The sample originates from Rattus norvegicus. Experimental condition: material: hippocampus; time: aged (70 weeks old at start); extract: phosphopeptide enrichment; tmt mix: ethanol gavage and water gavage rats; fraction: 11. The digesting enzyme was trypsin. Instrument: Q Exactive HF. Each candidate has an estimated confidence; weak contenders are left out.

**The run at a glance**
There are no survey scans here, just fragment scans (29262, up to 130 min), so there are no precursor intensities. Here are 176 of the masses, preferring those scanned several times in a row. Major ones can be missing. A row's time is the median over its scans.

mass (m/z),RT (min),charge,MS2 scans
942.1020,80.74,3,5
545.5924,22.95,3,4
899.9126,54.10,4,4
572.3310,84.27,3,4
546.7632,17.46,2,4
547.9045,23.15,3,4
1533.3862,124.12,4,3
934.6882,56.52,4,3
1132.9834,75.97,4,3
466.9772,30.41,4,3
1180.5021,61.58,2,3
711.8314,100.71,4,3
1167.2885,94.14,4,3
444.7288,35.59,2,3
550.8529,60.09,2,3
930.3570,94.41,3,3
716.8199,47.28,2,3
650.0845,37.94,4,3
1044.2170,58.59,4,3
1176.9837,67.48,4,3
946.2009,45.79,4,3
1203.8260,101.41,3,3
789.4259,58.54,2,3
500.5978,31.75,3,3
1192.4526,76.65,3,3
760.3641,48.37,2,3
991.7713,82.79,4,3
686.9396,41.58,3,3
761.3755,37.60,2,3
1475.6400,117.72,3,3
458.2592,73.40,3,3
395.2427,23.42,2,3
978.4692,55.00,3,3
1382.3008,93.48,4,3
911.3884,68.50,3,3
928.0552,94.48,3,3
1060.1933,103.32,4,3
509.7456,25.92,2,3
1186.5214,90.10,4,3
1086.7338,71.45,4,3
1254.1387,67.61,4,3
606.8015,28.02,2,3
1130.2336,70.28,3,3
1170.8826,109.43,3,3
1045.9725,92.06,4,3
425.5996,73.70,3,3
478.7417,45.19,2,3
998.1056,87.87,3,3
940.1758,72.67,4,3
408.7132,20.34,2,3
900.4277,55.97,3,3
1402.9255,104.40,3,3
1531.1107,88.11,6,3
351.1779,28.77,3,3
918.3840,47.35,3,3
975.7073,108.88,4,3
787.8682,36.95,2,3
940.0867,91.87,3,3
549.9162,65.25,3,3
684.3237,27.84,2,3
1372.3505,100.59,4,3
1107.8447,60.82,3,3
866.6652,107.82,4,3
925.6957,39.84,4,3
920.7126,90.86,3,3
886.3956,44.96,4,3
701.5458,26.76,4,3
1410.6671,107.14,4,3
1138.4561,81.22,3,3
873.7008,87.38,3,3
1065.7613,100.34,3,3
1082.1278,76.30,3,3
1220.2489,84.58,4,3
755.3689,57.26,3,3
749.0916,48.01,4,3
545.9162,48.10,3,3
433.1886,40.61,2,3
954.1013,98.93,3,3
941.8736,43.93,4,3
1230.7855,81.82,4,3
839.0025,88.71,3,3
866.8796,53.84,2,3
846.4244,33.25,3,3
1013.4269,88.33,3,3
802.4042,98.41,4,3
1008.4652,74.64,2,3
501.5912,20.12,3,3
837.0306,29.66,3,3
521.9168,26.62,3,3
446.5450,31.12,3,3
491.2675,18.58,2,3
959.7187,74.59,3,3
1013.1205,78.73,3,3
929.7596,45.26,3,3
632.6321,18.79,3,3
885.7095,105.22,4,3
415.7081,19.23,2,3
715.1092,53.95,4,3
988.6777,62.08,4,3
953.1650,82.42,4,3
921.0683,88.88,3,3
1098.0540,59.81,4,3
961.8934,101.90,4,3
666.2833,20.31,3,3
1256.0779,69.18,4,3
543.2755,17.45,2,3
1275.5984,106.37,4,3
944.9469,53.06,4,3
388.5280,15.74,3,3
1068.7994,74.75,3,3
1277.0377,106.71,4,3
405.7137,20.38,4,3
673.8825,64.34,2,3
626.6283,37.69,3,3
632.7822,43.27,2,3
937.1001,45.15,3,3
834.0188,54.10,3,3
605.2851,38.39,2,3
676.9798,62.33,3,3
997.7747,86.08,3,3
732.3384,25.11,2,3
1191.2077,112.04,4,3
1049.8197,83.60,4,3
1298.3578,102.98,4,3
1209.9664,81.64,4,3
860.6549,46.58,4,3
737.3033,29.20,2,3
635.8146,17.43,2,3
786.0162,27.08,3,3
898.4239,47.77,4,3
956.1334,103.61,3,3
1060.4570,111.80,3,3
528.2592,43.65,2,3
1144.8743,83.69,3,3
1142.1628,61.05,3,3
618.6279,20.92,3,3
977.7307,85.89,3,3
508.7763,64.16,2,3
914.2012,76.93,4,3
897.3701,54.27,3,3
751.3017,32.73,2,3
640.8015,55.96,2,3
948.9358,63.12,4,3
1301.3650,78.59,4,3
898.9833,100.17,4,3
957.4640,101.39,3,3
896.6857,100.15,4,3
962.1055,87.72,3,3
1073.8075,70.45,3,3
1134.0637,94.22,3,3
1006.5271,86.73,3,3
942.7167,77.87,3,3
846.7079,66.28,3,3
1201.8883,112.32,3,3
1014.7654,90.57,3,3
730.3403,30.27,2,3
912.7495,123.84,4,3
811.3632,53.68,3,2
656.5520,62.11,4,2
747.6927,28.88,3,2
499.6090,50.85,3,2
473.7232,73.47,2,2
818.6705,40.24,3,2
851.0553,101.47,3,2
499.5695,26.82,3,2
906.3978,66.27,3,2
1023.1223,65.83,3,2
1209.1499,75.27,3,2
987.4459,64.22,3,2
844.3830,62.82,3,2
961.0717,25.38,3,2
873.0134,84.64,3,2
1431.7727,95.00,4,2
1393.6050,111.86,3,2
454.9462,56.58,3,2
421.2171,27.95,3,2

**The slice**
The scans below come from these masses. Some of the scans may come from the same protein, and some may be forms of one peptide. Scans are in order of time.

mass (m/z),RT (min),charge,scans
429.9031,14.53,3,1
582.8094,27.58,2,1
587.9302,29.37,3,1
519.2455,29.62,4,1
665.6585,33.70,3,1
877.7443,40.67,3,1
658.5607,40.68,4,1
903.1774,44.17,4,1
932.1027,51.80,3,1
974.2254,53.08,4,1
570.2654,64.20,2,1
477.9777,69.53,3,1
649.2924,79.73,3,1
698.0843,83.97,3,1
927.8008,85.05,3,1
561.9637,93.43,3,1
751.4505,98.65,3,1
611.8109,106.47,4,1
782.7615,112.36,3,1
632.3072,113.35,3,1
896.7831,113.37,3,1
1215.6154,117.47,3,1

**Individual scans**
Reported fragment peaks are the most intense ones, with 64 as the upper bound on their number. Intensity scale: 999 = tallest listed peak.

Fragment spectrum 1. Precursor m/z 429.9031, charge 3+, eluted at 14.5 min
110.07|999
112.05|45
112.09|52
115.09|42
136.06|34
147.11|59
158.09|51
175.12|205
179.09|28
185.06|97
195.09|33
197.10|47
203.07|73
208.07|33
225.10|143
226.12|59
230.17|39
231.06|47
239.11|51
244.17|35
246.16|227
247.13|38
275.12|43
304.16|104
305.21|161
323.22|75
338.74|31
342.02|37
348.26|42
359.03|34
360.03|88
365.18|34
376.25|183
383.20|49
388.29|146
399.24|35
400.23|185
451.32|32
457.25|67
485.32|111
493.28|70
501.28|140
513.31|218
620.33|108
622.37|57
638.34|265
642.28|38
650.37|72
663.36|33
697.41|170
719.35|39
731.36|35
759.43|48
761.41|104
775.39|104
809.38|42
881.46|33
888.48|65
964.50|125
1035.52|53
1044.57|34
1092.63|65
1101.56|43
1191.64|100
Hits:
- [TMTpro]-AHHHTPQR (firm)
Source protein: Neurocan core protein (Ncan, P55067)
Fragment matches: y1 = 175.12, y3 = 400.23, y4 = 501.28, y5 = 638.34, y6 = 775.39, b1 = 376.25, b2 = 513.31, b3 = 650.37, y1-NH3 = 158.09, y3-NH3 = 383.20, y5-H2O = 620.33, a1 = 348.26, a2 = 485.32, a3 = 622.37, PQ internal = 226.12, HT internal = 239.11, HH-CO internal = 247.13, HH internal = 275.12, imm. H = 110.07, imm. R-NH3 = 112.09, cleaved tag = 305.21

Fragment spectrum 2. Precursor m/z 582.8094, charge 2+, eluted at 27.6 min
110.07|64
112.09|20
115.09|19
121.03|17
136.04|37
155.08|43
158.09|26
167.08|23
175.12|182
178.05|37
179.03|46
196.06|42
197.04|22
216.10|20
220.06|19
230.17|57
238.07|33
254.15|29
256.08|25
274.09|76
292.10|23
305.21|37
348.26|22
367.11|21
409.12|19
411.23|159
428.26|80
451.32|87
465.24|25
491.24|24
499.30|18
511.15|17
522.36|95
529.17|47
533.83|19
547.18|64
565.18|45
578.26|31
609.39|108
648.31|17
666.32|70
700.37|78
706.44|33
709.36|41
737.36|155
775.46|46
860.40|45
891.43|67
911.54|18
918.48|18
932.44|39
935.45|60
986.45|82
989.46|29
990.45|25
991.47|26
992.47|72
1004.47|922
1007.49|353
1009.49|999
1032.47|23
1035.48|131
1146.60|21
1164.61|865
Hits:
- [TMTpro]-C[Carbamidomethyl]GGSAPGVR (good)
Source protein: Neurocan core protein (Ncan, P55067)
Fragment matches: y1 = 175.12, y4 = 428.26, y5 = 499.30, y8 = 700.37, b1 = 465.24, b4 = 666.32, b5 = 737.36, b7 = 891.43, y1-NH3 = 158.09, y4-NH3 = 411.23, b4-H2O = 648.31, a5 = 709.36, parent = 1164.61, imm. R-NH3 = 112.09, cleaved tag = 305.21

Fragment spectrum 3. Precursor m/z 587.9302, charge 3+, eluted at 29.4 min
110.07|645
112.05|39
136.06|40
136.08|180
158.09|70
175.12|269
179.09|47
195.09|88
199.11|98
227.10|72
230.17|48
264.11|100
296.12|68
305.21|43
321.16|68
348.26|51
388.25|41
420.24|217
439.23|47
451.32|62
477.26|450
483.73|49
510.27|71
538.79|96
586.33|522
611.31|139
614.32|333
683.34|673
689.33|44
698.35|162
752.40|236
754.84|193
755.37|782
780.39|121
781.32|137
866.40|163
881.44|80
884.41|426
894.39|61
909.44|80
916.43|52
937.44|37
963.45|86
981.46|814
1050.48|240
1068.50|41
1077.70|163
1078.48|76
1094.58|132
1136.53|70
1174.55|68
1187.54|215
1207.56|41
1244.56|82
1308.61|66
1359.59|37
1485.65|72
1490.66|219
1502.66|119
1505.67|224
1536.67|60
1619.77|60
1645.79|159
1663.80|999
Hits:
- [TMTpro]-DGHS[Phospho]PEGSTATYR (firm)
Source protein: Peroxisomal membrane protein PEX14 (Pex14, Q642G4)
Fragment matches: y1 = 175.12, y3 = 439.23, y4 = 510.27, y5 = 611.31, y6 = 698.35, y7 = 755.37, y8 = 884.41, y9 = 981.46, b1 = 420.24, b2 = 477.26, b3 = 614.32, b4 = 781.32, y1-NH3 = 158.09, y2-NH3 = 321.16, y8-H2O = 866.40, y9-H2O = 963.45, y10-H3PO4 = 1050.48, y11-H3PO4 = 1187.54, y12-H3PO4 = 1244.56, b4-H3PO4 = 683.34, b5-H3PO4 = 780.39, b6-H3PO4 = 909.44, b7-H3PO4^2 = 483.73, a3 = 586.33, GH internal = 195.09, PE-CO internal = 199.11, PE internal = 227.10, imm. H = 110.07, imm. Y = 136.08, cleaved tag = 305.21

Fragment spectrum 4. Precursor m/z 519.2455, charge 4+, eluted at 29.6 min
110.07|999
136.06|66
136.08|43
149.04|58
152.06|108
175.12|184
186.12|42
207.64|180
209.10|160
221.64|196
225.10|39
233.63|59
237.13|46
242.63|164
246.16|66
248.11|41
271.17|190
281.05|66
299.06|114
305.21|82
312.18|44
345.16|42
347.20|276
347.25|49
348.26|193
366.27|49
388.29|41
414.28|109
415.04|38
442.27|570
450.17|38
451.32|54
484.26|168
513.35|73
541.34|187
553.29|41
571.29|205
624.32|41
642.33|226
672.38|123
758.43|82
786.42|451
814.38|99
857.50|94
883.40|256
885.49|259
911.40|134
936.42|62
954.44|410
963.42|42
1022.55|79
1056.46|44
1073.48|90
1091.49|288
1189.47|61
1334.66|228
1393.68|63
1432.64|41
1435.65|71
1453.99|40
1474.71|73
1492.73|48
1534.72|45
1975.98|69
Hits:
- [TMTpro]-HVMNVHAS[Phospho]GDASHTAR (firm)
Source protein: Erythrocyte membrane protein band 4.1-like 3 (Epb41l3, A6KF70)
Fragment matches: y1 = 175.12, y2 = 246.16, y3 = 347.20, y4 = 484.26, y4^2 = 242.63, y5 = 571.29, y6 = 642.33, y8 = 814.38, y11 = 1189.47, b1 = 442.27, b1^2 = 221.64, b2 = 541.34, b2^2 = 271.17, b3 = 672.38, b4 = 786.42, b5 = 885.49, b6 = 1022.55, b10 = 1432.64, y4-H2O^2 = 233.63, y5-H2O = 553.29, y6-H2O = 624.32, y9-H3PO4 = 883.40, y10-H3PO4 = 954.44, y11-H3PO4 = 1091.49, y14-H3PO4 = 1435.65, y15-H3PO4 = 1534.72, b10-H3PO4 = 1334.66, b12-H3PO4 = 1492.73, a1 = 414.28, a2 = 513.35, a4 = 758.43, a5 = 857.50, HA internal = 209.10, SH internal = 225.10, VH internal = 237.13, VMN internal = 345.16, imm. H = 110.07, cleaved tag = 305.21

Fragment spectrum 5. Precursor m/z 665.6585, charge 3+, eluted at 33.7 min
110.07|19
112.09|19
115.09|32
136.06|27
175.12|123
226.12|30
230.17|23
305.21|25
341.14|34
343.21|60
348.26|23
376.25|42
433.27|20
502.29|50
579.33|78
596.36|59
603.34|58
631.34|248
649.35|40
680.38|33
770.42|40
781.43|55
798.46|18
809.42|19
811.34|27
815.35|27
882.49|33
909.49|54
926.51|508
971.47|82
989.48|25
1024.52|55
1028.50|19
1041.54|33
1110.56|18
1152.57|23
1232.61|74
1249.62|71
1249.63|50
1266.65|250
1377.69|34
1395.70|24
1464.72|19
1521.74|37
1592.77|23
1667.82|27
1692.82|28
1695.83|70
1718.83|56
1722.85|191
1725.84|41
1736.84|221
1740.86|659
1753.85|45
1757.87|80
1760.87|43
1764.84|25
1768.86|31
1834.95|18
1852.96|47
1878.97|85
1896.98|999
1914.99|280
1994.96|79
Hits:
- [TMTpro]-AGS[Phospho]EPQDGATTPRPAR (firm)
Source protein: RNA binding protein fox-1 homolog 1 (Rbfox1, A0A8I5ZK82)
Fragment matches: y1 = 175.12, y3 = 343.21, y5 = 596.36, y7 = 798.46, y9 = 926.51, y10 = 1041.54, y12 = 1266.65, y13 = 1395.70, b1 = 376.25, b2 = 433.27, y5-NH3 = 579.33, y6-NH3 = 680.38, y7-NH3 = 781.43, y9-NH3 = 909.49, y10-NH3 = 1024.52, y11-NH3 = 1152.57, y12-NH3 = 1249.63, y13-H2O = 1377.69, y14-H3PO4 = 1464.72, y15-H3PO4 = 1521.74, b3-H3PO4 = 502.29, b4-H3PO4 = 631.34, b7-H3PO4 = 971.47, b8-H3PO4 = 1028.50, a1 = 348.26, parent = 1994.96, PQD internal = 341.14, imm. R-NH3 = 112.09, cleaved tag = 305.21

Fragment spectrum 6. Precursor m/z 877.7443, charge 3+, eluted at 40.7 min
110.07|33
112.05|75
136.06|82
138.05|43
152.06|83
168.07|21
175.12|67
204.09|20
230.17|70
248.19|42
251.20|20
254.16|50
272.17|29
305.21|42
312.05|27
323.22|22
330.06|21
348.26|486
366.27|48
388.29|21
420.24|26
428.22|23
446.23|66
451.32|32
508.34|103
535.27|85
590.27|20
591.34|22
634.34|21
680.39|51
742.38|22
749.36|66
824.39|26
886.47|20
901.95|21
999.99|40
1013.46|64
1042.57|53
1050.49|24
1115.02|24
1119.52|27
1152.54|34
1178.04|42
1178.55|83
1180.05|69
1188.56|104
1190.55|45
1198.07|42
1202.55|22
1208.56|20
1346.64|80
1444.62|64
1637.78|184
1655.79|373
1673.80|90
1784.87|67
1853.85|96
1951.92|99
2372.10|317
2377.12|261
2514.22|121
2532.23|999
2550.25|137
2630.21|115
Hits:
- [TMTpro]-DDVDATESAPADRHS[Phospho]GN[Deamidated]GK[TMTpro] (good)
Source protein: Erythrocyte membrane protein band 4.1-like 3 (Epb41l3, A6KF70)
Fragment matches: y1 = 451.32, y2 = 508.34, y4 = 680.39, b1 = 420.24, b2 = 535.27, b3 = 634.34, b4 = 749.36, b7 = 1050.49, b9 = 1208.56, b13^2 = 824.39, y6-H3PO4 = 886.47, y7-H3PO4 = 1042.57, y12-H3PO4^2 = 742.38, y17-H3PO4^2 = 999.99, b8-H2O = 1119.52, b9-H2O = 1190.55, b15-H3PO4 = 1853.85, b17-H3PO4^2 = 1013.46, imm. H = 110.07, cleaved tag = 305.21

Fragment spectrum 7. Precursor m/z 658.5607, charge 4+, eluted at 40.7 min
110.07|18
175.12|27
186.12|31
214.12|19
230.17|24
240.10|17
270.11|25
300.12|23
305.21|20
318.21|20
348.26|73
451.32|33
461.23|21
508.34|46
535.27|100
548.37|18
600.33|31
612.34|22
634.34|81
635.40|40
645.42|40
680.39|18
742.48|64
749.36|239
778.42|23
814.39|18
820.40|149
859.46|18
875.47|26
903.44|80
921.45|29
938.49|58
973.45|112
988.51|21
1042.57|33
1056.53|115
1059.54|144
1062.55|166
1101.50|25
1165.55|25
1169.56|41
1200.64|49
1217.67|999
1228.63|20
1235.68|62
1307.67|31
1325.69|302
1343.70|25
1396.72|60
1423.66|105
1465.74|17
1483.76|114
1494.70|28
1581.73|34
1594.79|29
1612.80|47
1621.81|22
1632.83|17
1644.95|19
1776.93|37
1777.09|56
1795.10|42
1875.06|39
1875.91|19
Same neutral mass as scan 6, at another charge and at about the same time. A modification may sit on another residue here, which would move the fragments between the two sites. Recurring here: scan 6's b2, b3, b4, y1, y2 and y4.
Hits:
- [TMTpro]-DDVDATES[Phospho]APADRHSGN[Deamidated]GK[TMTpro] (good)
Source protein: Erythrocyte membrane protein band 4.1-like 3 (Epb41l3, A6KF70)
Fragment matches: y1 = 451.32, y2 = 508.34, y4 = 680.39, y10 = 1343.70, y12 = 1581.73, b2 = 535.27, b3 = 634.34, b4 = 749.36, b5 = 820.40, b6 = 921.45, y7-H2O = 1042.57, y9-H2O = 1228.63, y10-H2O = 1325.69, y11-H2O = 1396.72, y12-H3PO4 = 1483.76, y13-H3PO4 = 1612.80, b6-H2O = 903.44, imm. H = 110.07, cleaved tag = 305.21

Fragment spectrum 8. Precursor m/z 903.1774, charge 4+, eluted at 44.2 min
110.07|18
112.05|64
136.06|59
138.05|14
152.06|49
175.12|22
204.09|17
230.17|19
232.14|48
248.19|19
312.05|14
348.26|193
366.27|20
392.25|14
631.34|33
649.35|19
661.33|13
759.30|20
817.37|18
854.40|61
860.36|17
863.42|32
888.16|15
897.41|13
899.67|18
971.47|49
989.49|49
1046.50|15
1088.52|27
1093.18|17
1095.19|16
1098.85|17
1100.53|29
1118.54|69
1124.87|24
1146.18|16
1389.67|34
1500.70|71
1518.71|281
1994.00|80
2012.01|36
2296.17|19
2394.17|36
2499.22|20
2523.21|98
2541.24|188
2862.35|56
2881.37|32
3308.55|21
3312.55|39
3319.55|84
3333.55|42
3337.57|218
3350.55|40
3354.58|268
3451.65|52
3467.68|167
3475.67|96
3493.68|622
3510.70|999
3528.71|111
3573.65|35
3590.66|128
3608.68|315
Compared with scan 5, this peptide measures about 1614.73 Da heavier. Recurring here: that scan's y1. Shifted by that mass: scan 5's y9 to 2541.24 (y24 here), y12 to 2881.37 (y27 here).
Hits:
- [TMTpro]-AGS[Phospho]EPQDGATTPRPARDERDELATQTGGEGR (fair)
- [TMTpro]-AGSEPQDGATT[Phospho]PRPARDERDELATQTGGEGR (speculative)
- [TMTpro]-AGSEPQDGAT[Phospho]TPRPARDERDELATQTGGEGR (speculative)
The doubt is over which residue is modified.
Source protein: RNA binding protein fox-1 homolog 1 (Rbfox1, A0A8I5ZK82)
Fragment matches (top candidate): y1 = 175.12, y2 = 232.14, y10 = 989.49, y11 = 1118.54, y13 = 1389.67, y14 = 1518.71, y15^2 = 817.37, y24 = 2541.24, y27 = 2881.37, b17^2 = 1046.50, y11-H2O = 1100.53, y14-H2O = 1500.70, b4-H3PO4 = 631.34, b7-H3PO4 = 971.47, b17-H3PO4 = 1994.00, b20-H3PO4 = 2394.17, b21-H3PO4 = 2523.21, b30-H3PO4 = 3337.57, a1 = 348.26

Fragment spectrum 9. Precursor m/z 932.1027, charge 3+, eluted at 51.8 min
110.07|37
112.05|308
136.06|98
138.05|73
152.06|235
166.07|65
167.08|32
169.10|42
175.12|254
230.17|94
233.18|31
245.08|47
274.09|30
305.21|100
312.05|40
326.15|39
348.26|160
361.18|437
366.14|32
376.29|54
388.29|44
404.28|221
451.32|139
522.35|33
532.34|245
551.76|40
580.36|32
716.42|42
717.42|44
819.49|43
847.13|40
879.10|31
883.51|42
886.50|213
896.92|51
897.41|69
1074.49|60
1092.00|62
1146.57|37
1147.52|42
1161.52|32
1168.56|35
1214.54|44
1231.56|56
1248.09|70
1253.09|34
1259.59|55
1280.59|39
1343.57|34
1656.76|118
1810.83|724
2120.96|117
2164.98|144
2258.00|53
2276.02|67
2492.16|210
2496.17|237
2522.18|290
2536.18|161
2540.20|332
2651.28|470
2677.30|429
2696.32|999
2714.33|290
Hits:
- [TMTpro]-VQPSTS[Phospho]PGPAQEEAGENRVDGER (fair)
- [TMTpro]-VQPST[Phospho]SPGPAQEEAGENRVDGER (speculative)
The doubt is over which residue is modified.
Source protein: NHS-like 1 (Nhsl1, A0A8I6ASC1)
Fragment matches (top candidate): y1 = 175.12, y3 = 361.18, y10^2 = 551.76, y11 = 1231.56, y15 = 1656.76, y17 = 1810.83, b1 = 404.28, b2 = 532.34, b4 = 716.42, y11-NH3 = 1214.54, y12-NH3 = 1343.57, y17-H2O^2 = 896.92, y17-NH3^2 = 897.41, y21-H3PO4 = 2164.98, b6-H3PO4 = 886.50, a1 = 376.29, cleaved tag = 305.21

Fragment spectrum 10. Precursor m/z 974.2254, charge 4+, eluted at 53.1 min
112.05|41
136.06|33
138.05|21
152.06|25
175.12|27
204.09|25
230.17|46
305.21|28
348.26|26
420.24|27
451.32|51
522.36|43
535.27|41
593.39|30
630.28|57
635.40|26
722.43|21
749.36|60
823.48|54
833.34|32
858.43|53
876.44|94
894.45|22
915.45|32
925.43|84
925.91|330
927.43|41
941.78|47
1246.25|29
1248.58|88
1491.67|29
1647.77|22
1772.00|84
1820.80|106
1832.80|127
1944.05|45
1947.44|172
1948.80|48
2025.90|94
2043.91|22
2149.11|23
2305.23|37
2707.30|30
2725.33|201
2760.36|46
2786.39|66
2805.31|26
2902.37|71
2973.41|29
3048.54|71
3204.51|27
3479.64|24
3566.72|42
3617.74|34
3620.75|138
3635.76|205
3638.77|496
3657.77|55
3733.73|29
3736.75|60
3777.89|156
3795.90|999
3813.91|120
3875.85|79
Relative to scan 7, this peptide measures about 1262.66 Da heavier. Recurring here: that scan's b2, b4 and y1.
Hits:
- [TMTpro]-DDVDATESAPADRHS[Phospho]GNGK[TMTpro]EGSSVTEAAK[TMTpro] (good)
Source protein: Erythrocyte membrane protein band 4.1-like 3 (Epb41l3, A6KF70)
Fragment matches: y1 = 451.32, y2 = 522.36, y3 = 593.39, y4 = 722.43, y5 = 823.48, y12 = 1772.00, b1 = 420.24, b2 = 535.27, b4 = 749.36, b12 = 1491.67, b13 = 1647.77, y17-H3PO4 = 2305.23, b15-H3PO4^2 = 927.43, parent^2 = 1947.44, cleaved tag = 305.21

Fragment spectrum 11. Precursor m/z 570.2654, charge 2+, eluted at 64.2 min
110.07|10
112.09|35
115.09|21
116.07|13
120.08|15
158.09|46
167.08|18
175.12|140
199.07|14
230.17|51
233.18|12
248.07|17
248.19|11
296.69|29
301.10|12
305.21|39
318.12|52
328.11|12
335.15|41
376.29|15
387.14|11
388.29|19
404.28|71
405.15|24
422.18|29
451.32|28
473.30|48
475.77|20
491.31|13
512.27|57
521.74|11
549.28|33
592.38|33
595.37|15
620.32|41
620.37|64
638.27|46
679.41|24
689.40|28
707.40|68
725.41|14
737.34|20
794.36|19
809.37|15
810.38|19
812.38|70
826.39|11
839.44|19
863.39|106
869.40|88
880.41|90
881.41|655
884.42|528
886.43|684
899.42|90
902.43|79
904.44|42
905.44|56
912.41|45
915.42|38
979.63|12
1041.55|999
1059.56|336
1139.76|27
Hits: unidentified

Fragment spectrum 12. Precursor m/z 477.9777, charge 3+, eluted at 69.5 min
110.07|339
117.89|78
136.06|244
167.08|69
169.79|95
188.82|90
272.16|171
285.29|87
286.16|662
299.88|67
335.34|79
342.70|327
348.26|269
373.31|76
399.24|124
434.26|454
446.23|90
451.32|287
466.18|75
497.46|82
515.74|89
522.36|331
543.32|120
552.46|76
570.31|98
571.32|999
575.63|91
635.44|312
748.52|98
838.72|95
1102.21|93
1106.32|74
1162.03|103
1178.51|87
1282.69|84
Hits:
- [TMTpro]-EHLLLAK[TMTpro] (firm)
Source protein: Elongation factor Tu, mitochondrial (Tufm, P85834)
Fragment matches: y1 = 451.32, y2 = 522.36, y3 = 635.44, y4 = 748.52, b1 = 434.26, b2 = 571.32, b2^2 = 286.16, b3^2 = 342.70, b4^2 = 399.24, a2 = 543.32, imm. H = 110.07

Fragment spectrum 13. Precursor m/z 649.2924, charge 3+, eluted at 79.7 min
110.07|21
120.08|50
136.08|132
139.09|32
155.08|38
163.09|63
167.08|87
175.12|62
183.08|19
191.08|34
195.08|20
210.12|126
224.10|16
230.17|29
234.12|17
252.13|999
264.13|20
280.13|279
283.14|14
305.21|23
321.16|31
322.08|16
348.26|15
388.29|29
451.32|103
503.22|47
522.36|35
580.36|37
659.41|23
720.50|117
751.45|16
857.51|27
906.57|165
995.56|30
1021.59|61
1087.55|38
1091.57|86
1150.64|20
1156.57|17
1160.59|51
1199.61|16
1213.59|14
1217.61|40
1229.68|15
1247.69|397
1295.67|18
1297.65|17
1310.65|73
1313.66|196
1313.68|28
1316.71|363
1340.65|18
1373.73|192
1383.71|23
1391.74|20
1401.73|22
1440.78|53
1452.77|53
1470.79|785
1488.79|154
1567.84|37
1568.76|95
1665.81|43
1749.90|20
Hits:
- [Acetyl]-AS[Phospho]PPGS[Phospho]PEDADK[TMTpro]LR (firm)
Source protein: RNA binding protein fox-1 homolog 1 (Rbfox1, A0A8I5ZK82)
Fragment matches: y1 = 175.12, y3 = 720.50, y5 = 906.57, y6 = 1021.59, y7 = 1150.64, y8 = 1247.69, y11 = 1568.76, y12 = 1665.81, y8-H2O = 1229.68, y9-H3PO4 = 1316.71, y10-H3PO4 = 1373.73, y11-H3PO4 = 1470.79, y12-H3PO4 = 1567.84, b2-H3PO4 = 183.08, b3-H3PO4 = 280.13, PG internal = 155.08, PPG internal = 252.13, PGS[Phospho] internal = 322.08, cleaved tag = 305.21

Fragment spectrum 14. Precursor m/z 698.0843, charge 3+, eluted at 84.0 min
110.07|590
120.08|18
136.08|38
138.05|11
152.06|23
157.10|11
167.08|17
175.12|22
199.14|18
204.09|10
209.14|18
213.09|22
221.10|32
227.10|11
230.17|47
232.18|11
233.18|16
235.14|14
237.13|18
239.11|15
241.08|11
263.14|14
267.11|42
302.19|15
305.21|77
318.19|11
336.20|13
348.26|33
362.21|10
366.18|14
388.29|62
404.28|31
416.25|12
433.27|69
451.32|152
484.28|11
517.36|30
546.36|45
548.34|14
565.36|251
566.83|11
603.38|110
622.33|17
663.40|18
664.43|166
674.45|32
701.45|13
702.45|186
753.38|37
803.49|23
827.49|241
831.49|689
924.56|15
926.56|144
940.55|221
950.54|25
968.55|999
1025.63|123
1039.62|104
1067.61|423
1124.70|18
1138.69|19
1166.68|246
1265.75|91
Hits:
- [TMTpro]-QIGVEHVVVYVNK[TMTpro] (firm)
Source protein: Elongation factor Tu, mitochondrial (Tufm, P85834)
Fragment matches: y1 = 451.32, y2 = 565.36, y3 = 664.43, y4 = 827.49, y5 = 926.56, y6 = 1025.63, y7 = 1124.70, b1 = 433.27, b2 = 546.36, b3 = 603.38, b4 = 702.45, b5 = 831.49, b6 = 968.55, b7 = 1067.61, b8 = 1166.68, b9 = 1265.75, y2-NH3 = 548.34, b6-H2O = 950.54, a4 = 674.45, a5 = 803.49, a6 = 940.55, a7 = 1039.62, a8 = 1138.69, GV internal = 157.10, VV internal = 199.14, HV-CO internal = 209.14, VY-CO internal = 235.14, HV internal = 237.13, EH-CO internal = 239.11, VY internal = 263.14, EH internal = 267.11, HVV internal = 336.20, VVY internal = 362.21, VEH internal = 366.18, imm. H = 110.07, imm. Y = 136.08, cleaved tag = 305.21

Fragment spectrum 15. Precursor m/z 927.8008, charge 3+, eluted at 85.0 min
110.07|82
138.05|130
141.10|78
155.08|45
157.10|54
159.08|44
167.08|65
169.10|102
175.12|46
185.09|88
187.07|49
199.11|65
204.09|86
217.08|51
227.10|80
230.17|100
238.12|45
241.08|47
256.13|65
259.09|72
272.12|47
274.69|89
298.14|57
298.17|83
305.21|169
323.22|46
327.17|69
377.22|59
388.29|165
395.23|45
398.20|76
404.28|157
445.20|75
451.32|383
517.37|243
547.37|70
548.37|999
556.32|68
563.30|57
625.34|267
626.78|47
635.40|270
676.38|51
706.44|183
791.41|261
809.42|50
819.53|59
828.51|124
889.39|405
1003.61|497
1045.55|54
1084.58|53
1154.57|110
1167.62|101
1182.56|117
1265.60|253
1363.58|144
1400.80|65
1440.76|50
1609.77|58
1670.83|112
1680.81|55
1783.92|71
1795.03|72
Hits:
- [TMTpro]-NHS[Phospho]PS[Phospho]PPVTPTGAAPSLASPK[TMTpro] (good)
Source protein: NHS-like 1 (Nhsl1, A0A8I6ASC1)
Fragment matches: y1 = 451.32, y2 = 548.37, y2^2 = 274.69, y3 = 635.40, y4 = 706.44, y5 = 819.53, y7 = 1003.61, y12 = 1400.80, y16 = 1795.03, b2 = 556.32, b3-H3PO4 = 625.34, b5-H3PO4 = 889.39, b5-H3PO4^2 = 445.20, b8-H3PO4 = 1182.56, b9-H2O = 1363.58, b13-H3PO4 = 1609.77, b14-H3PO4 = 1680.81, AP-CO internal = 141.10, PS-CO internal = 157.10, TG internal = 159.08, PS-H2O internal = 167.08, AP internal = 169.10, PS internal = 185.09, TP internal = 199.11, PTG-H2O internal = 238.12, PTG internal = 256.13, PTGA internal = 327.17, PPVT internal = 395.23, PTGAA internal = 398.20, imm. H = 110.07, cleaved tag = 305.21

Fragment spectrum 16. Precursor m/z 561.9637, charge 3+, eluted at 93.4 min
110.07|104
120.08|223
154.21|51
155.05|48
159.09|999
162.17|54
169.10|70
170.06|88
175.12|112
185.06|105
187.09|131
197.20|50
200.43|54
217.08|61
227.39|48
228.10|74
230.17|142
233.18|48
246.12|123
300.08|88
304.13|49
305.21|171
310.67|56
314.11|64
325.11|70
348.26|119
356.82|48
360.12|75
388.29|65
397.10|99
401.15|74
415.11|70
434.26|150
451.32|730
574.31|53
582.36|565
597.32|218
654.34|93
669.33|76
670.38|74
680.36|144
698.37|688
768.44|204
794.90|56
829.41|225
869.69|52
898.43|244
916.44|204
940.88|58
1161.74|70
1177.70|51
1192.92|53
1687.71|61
Hits:
- [TMTpro]-EYTMSWMK[TMTpro] (firm)
Source protein: NAD-dependent protein deacetylase sirtuin-2 (Sirt2, Q5RJQ4)
Fragment matches: y1 = 451.32, y2 = 582.36, y3 = 768.44, b1 = 434.26, b2 = 597.32, b3 = 698.37, b4 = 829.41, b5 = 916.44, b3-H2O = 680.36, b5-H2O = 898.43, a3 = 670.38, imm. W = 159.09, cleaved tag = 305.21

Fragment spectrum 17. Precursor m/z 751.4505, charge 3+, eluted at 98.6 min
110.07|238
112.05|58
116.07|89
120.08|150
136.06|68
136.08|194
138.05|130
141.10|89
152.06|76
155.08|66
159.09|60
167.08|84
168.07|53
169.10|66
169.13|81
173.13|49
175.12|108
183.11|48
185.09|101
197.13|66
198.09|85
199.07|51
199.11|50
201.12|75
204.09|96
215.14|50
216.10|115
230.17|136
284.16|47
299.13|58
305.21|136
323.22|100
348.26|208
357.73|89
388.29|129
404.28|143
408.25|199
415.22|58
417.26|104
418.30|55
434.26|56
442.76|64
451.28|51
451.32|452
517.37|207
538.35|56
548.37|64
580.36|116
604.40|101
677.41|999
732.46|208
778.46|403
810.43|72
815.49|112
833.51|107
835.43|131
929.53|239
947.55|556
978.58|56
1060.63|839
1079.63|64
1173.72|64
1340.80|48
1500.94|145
Hits:
- [TMTpro]-VISQTNLITTVTPEK[TMTpro] (firm)
Source protein: Erythrocyte membrane protein band 4.1-like 3 (Epb41l3, A6KF70)
Fragment matches: y1 = 451.32, y2 = 580.36, y3 = 677.41, y4 = 778.46, y6 = 978.58, y7 = 1079.63, b1 = 404.28, b2 = 517.37, b3 = 604.40, b4 = 732.46, b5 = 833.51, b6 = 947.55, b7 = 1060.63, b8 = 1173.72, b5-H2O = 815.49, b6-H2O = 929.53, IS-CO internal = 173.13, IS-H2O internal = 183.11, IT-H2O internal = 197.13, SQ-H2O internal = 198.09, TP internal = 199.11, IS internal = 201.12, IT internal = 215.14, SQ internal = 216.10, cleaved tag = 305.21

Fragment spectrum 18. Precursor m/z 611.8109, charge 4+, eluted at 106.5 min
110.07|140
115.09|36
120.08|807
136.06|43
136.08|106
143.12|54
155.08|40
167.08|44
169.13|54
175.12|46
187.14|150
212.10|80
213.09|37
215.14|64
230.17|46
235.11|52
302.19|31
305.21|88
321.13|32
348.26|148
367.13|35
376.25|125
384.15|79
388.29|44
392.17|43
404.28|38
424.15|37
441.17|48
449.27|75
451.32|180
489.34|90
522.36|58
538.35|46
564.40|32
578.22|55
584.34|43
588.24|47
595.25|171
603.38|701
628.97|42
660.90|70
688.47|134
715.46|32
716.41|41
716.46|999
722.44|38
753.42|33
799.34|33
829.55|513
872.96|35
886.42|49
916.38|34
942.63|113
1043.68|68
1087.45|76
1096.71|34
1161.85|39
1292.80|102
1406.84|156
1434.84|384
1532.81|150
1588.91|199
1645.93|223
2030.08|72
Hits: not identified

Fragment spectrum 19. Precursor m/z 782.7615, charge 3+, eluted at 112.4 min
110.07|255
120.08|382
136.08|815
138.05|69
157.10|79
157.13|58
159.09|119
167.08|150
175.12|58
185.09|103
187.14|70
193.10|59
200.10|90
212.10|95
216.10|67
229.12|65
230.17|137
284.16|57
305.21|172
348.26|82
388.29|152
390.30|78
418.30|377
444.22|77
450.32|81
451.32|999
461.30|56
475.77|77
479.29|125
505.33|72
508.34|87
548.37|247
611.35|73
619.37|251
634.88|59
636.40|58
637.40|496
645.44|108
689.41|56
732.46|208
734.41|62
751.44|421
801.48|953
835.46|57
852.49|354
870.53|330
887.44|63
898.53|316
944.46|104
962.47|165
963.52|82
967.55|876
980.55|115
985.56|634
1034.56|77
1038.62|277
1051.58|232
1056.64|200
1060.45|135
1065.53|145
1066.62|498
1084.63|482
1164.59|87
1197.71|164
Hits:
- [TMTpro]-LSNLS[Phospho]PSVIAQTNWK[TMTpro] (firm)
Source protein: DENN domain-containing protein 5A (Dennd5a, G3V7Q0)
Fragment matches: y1 = 451.32, y2 = 637.40, y3 = 751.44, y4 = 852.49, y5 = 980.55, y6 = 1051.58, b1 = 418.30, b2 = 505.33, b3 = 619.37, b4 = 732.46, y3-NH3 = 734.41, y4-NH3 = 835.46, y5-NH3 = 963.52, y6-NH3 = 1034.56, b5-H3PO4 = 801.48, b6-H3PO4 = 898.53, b7-H3PO4 = 985.56, b7-H2O = 1065.53, b8-H3PO4 = 1084.63, b8-H2O = 1164.59, b9-H3PO4 = 1197.71, a1 = 390.30, PS-CO internal = 157.10, PS-H2O internal = 167.08, PS internal = 185.09, AQ internal = 200.10, TN internal = 216.10, PSV internal = 284.16, imm. W = 159.09, cleaved tag = 305.21

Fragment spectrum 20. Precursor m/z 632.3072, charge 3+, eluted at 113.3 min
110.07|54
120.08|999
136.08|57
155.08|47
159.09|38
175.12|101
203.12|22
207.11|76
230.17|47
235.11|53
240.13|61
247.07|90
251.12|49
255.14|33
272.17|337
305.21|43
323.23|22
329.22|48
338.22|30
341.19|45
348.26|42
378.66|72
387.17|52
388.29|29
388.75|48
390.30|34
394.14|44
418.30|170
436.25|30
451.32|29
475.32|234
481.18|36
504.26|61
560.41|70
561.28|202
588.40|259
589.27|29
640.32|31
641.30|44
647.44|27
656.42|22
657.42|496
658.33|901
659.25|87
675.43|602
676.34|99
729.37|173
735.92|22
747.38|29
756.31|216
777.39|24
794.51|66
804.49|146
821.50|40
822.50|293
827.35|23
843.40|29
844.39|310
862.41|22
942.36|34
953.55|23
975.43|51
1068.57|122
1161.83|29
Hits:
- [TMTpro]-LGLSFMDAPGYS[Phospho]PR (firm)
Source protein: protein-tyrosine-phosphatase (Ptpru, A0A0G2K3H0)
Fragment matches: y1 = 175.12, y2 = 272.17, y5 = 659.25, y6 = 756.31, y6^2 = 378.66, y7 = 827.35, y8 = 942.36, b1 = 418.30, b2 = 475.32, b3 = 588.40, b4 = 675.43, b5 = 822.50, b6 = 953.55, b7 = 1068.57, y2-NH3 = 255.14, y3-H3PO4 = 341.19, y4-H3PO4 = 504.26, y5-H3PO4 = 561.28, y6-H3PO4 = 658.33, y7-H3PO4 = 729.37, y8-H3PO4 = 844.39, y9-H3PO4 = 975.43, b4-H2O = 657.42, b5-H2O = 804.49, a1 = 390.30, a3 = 560.41, a4 = 647.44, a5 = 794.51, PG internal = 155.08, SF-CO internal = 207.11, SF internal = 235.11, MD internal = 247.07, FMD internal = 394.14, SFMD internal = 481.18, imm. F = 120.08, imm. Y = 136.08, cleaved tag = 305.21

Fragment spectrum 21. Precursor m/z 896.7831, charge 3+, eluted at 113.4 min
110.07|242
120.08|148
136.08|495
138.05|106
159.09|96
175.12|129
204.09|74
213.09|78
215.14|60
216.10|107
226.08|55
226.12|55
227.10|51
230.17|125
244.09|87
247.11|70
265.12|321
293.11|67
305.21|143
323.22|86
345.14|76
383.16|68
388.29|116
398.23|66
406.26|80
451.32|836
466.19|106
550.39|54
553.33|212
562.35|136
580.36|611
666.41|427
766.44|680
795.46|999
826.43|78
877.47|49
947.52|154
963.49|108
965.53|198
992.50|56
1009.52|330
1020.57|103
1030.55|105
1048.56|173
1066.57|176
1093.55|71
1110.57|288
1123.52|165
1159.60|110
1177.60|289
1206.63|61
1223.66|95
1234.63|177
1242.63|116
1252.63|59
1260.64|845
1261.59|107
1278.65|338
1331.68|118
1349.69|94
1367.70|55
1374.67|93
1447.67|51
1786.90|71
Hits:
- [TMTpro]-TFLETS[Phospho]TETALTNEWEK[TMTpro] (tentative)
- [TMTpro]-TFLET[Phospho]STETALTNEWEK[TMTpro] (speculative)
- [TMTpro]-TFLETST[Phospho]ETALTNEWEK[TMTpro] (speculative)
The doubt is over which residue is modified.
Source protein: Erythrocyte membrane protein band 4.1-like 3 (Epb41l3, A6KF70)
Fragment matches (top candidate): y1 = 451.32, y2 = 580.36, y3 = 766.44, y5 = 1009.52, y6 = 1110.57, y7 = 1223.66, b1 = 406.26, b2 = 553.33, b3 = 666.41, b4 = 795.46, y2-H2O = 562.35, y4-H2O = 877.47, y5-NH3 = 992.50, y6-NH3 = 1093.55, y7-NH3 = 1206.63, b6-H3PO4 = 965.53, b7-H3PO4 = 1066.57, b10-H3PO4 = 1367.70, b10-H2O = 1447.67, LT internal = 215.14, TN internal = 216.10, NE-H2O internal = 226.08, NE internal = 244.09, TNE internal = 345.14, imm. F = 120.08, imm. W = 159.09, cleaved tag = 305.21

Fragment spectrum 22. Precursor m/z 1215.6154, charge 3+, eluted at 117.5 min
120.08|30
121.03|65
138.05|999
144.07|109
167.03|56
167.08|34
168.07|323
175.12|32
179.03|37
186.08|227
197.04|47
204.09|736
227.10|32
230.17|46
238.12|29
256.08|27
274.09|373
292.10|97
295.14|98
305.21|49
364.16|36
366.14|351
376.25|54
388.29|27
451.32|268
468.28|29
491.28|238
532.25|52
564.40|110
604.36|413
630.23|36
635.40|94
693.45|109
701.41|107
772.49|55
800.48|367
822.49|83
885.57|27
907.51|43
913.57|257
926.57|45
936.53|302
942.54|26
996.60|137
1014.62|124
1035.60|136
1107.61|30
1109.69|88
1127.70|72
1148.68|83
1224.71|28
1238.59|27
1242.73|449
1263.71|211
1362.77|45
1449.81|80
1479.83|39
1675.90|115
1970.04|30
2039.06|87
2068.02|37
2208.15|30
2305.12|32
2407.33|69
Hits:
- [TMTpro]-ADLPVITIDPAS[Phospho]PQS[Phospho]PESVDLVNEELK[TMTpro] (firm)
Source protein: Sodium/hydrogen exchanger 1 (Slc9a1, P26431)
Fragment matches: y1 = 451.32, y2 = 564.40, y3 = 693.45, y4 = 822.49, y5 = 936.53, y6 = 1035.60, y7 = 1148.68, y8 = 1263.71, y9 = 1362.77, y10 = 1449.81, y12 = 1675.90, y15 = 2068.02, b1 = 376.25, b2 = 491.28, b3 = 604.36, b4 = 701.41, b5 = 800.48, b6 = 913.57, b7 = 1014.62, b8 = 1127.70, b9 = 1242.73, y15-H3PO4 = 1970.04, y18-H3PO4 = 2305.12, b7-H2O = 996.60, b8-H2O = 1109.69, b9-H2O = 1224.71, b12-H3PO4 = 1479.83, a5 = 772.49, a6 = 885.57, PE internal = 227.10, cleaved tag = 305.21

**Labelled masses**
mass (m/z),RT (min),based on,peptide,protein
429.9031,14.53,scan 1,[TMTpro]-AHHHTPQR,Ncan
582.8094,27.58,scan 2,[TMTpro]-C[Carbamidomethyl]GGSAPGVR,Ncan
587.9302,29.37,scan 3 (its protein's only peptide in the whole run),[TMTpro]-DGHS[Phospho]PEGSTATYR,Pex14 (rests on one peptide)
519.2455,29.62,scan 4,[TMTpro]-HVMNVHAS[Phospho]GDASHTAR,Epb41l3
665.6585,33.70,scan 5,[TMTpro]-AGS[Phospho]EPQDGATTPRPAR,Rbfox1
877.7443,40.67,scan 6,[TMTpro]-DDVDATESAPADRHS[Phospho]GN[Deamidated]GK[TMTpro],Epb41l3
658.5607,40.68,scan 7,[TMTpro]-DDVDATES[Phospho]APADRHSGN[Deamidated]GK[TMTpro],Epb41l3
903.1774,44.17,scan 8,[TMTpro]-AGS[Phospho]EPQDGATTPRPARDERDELATQTGGEGR (site uncertain),Rbfox1
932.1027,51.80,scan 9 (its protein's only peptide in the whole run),[TMTpro]-VQPSTS[Phospho]PGPAQEEAGENRVDGER (site uncertain),Nhsl1 (rests on one peptide)
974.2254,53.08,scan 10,[TMTpro]-DDVDATESAPADRHS[Phospho]GNGK[TMTpro]EGSSVTEAAK[TMTpro],Epb41l3
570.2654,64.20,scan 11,unlabelled,-
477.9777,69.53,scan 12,[TMTpro]-EHLLLAK[TMTpro],Tufm
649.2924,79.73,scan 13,[Acetyl]-AS[Phospho]PPGS[Phospho]PEDADK[TMTpro]LR,Rbfox1
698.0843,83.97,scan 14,[TMTpro]-QIGVEHVVVYVNK[TMTpro],Tufm
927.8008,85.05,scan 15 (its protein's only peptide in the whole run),[TMTpro]-NHS[Phospho]PS[Phospho]PPVTPTGAAPSLASPK[TMTpro],Nhsl1 (rests on one peptide)
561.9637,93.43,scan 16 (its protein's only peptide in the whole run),[TMTpro]-EYTMSWMK[TMTpro],Sirt2 (rests on one peptide)
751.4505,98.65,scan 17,[TMTpro]-VISQTNLITTVTPEK[TMTpro],Epb41l3
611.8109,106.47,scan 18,unlabelled,-
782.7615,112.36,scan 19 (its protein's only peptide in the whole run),[TMTpro]-LSNLS[Phospho]PSVIAQTNWK[TMTpro],Dennd5a (rests on one peptide)
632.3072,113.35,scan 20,[TMTpro]-LGLSFMDAPGYS[Phospho]PR,Ptpru
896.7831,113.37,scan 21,[TMTpro]-TFLETS[Phospho]TETALTNEWEK[TMTpro] (site uncertain),Epb41l3
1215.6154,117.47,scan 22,[TMTpro]-ADLPVITIDPAS[Phospho]PQS[Phospho]PESVDLVNEELK[TMTpro],Slc9a1

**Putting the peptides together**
- Scans 1 and 2: 2 peptides of Neurocan core protein (Ncan, P55067). These scans cover residues 324-332 and 357-364 of its 1257 residues.
- Scans 4, 6, 7, 10, 17 and 21: 5 peptides of Erythrocyte membrane protein band 4.1-like 3 (Epb41l3, A6KF70). These scans cover residues 479-493, 757-773 and 878-922 of its 1105 residues.
- Scans 5, 8 and 13: 3 peptides of RNA binding protein fox-1 homolog 1 (Rbfox1, A0A8I5ZK82). These scans cover residues 2-15 and 40-70 of its 533 residues.
- Scans 9 and 15: 2 peptides of NHS-like 1 (Nhsl1, A0A8I6ASC1). These scans cover residues 1354-1376 and 1451-1471 of its 1667 residues.
- Scans 12 and 14: 2 peptides of Elongation factor Tu, mitochondrial (Tufm, P85834). These scans cover residues 163-182 of its 452 residues.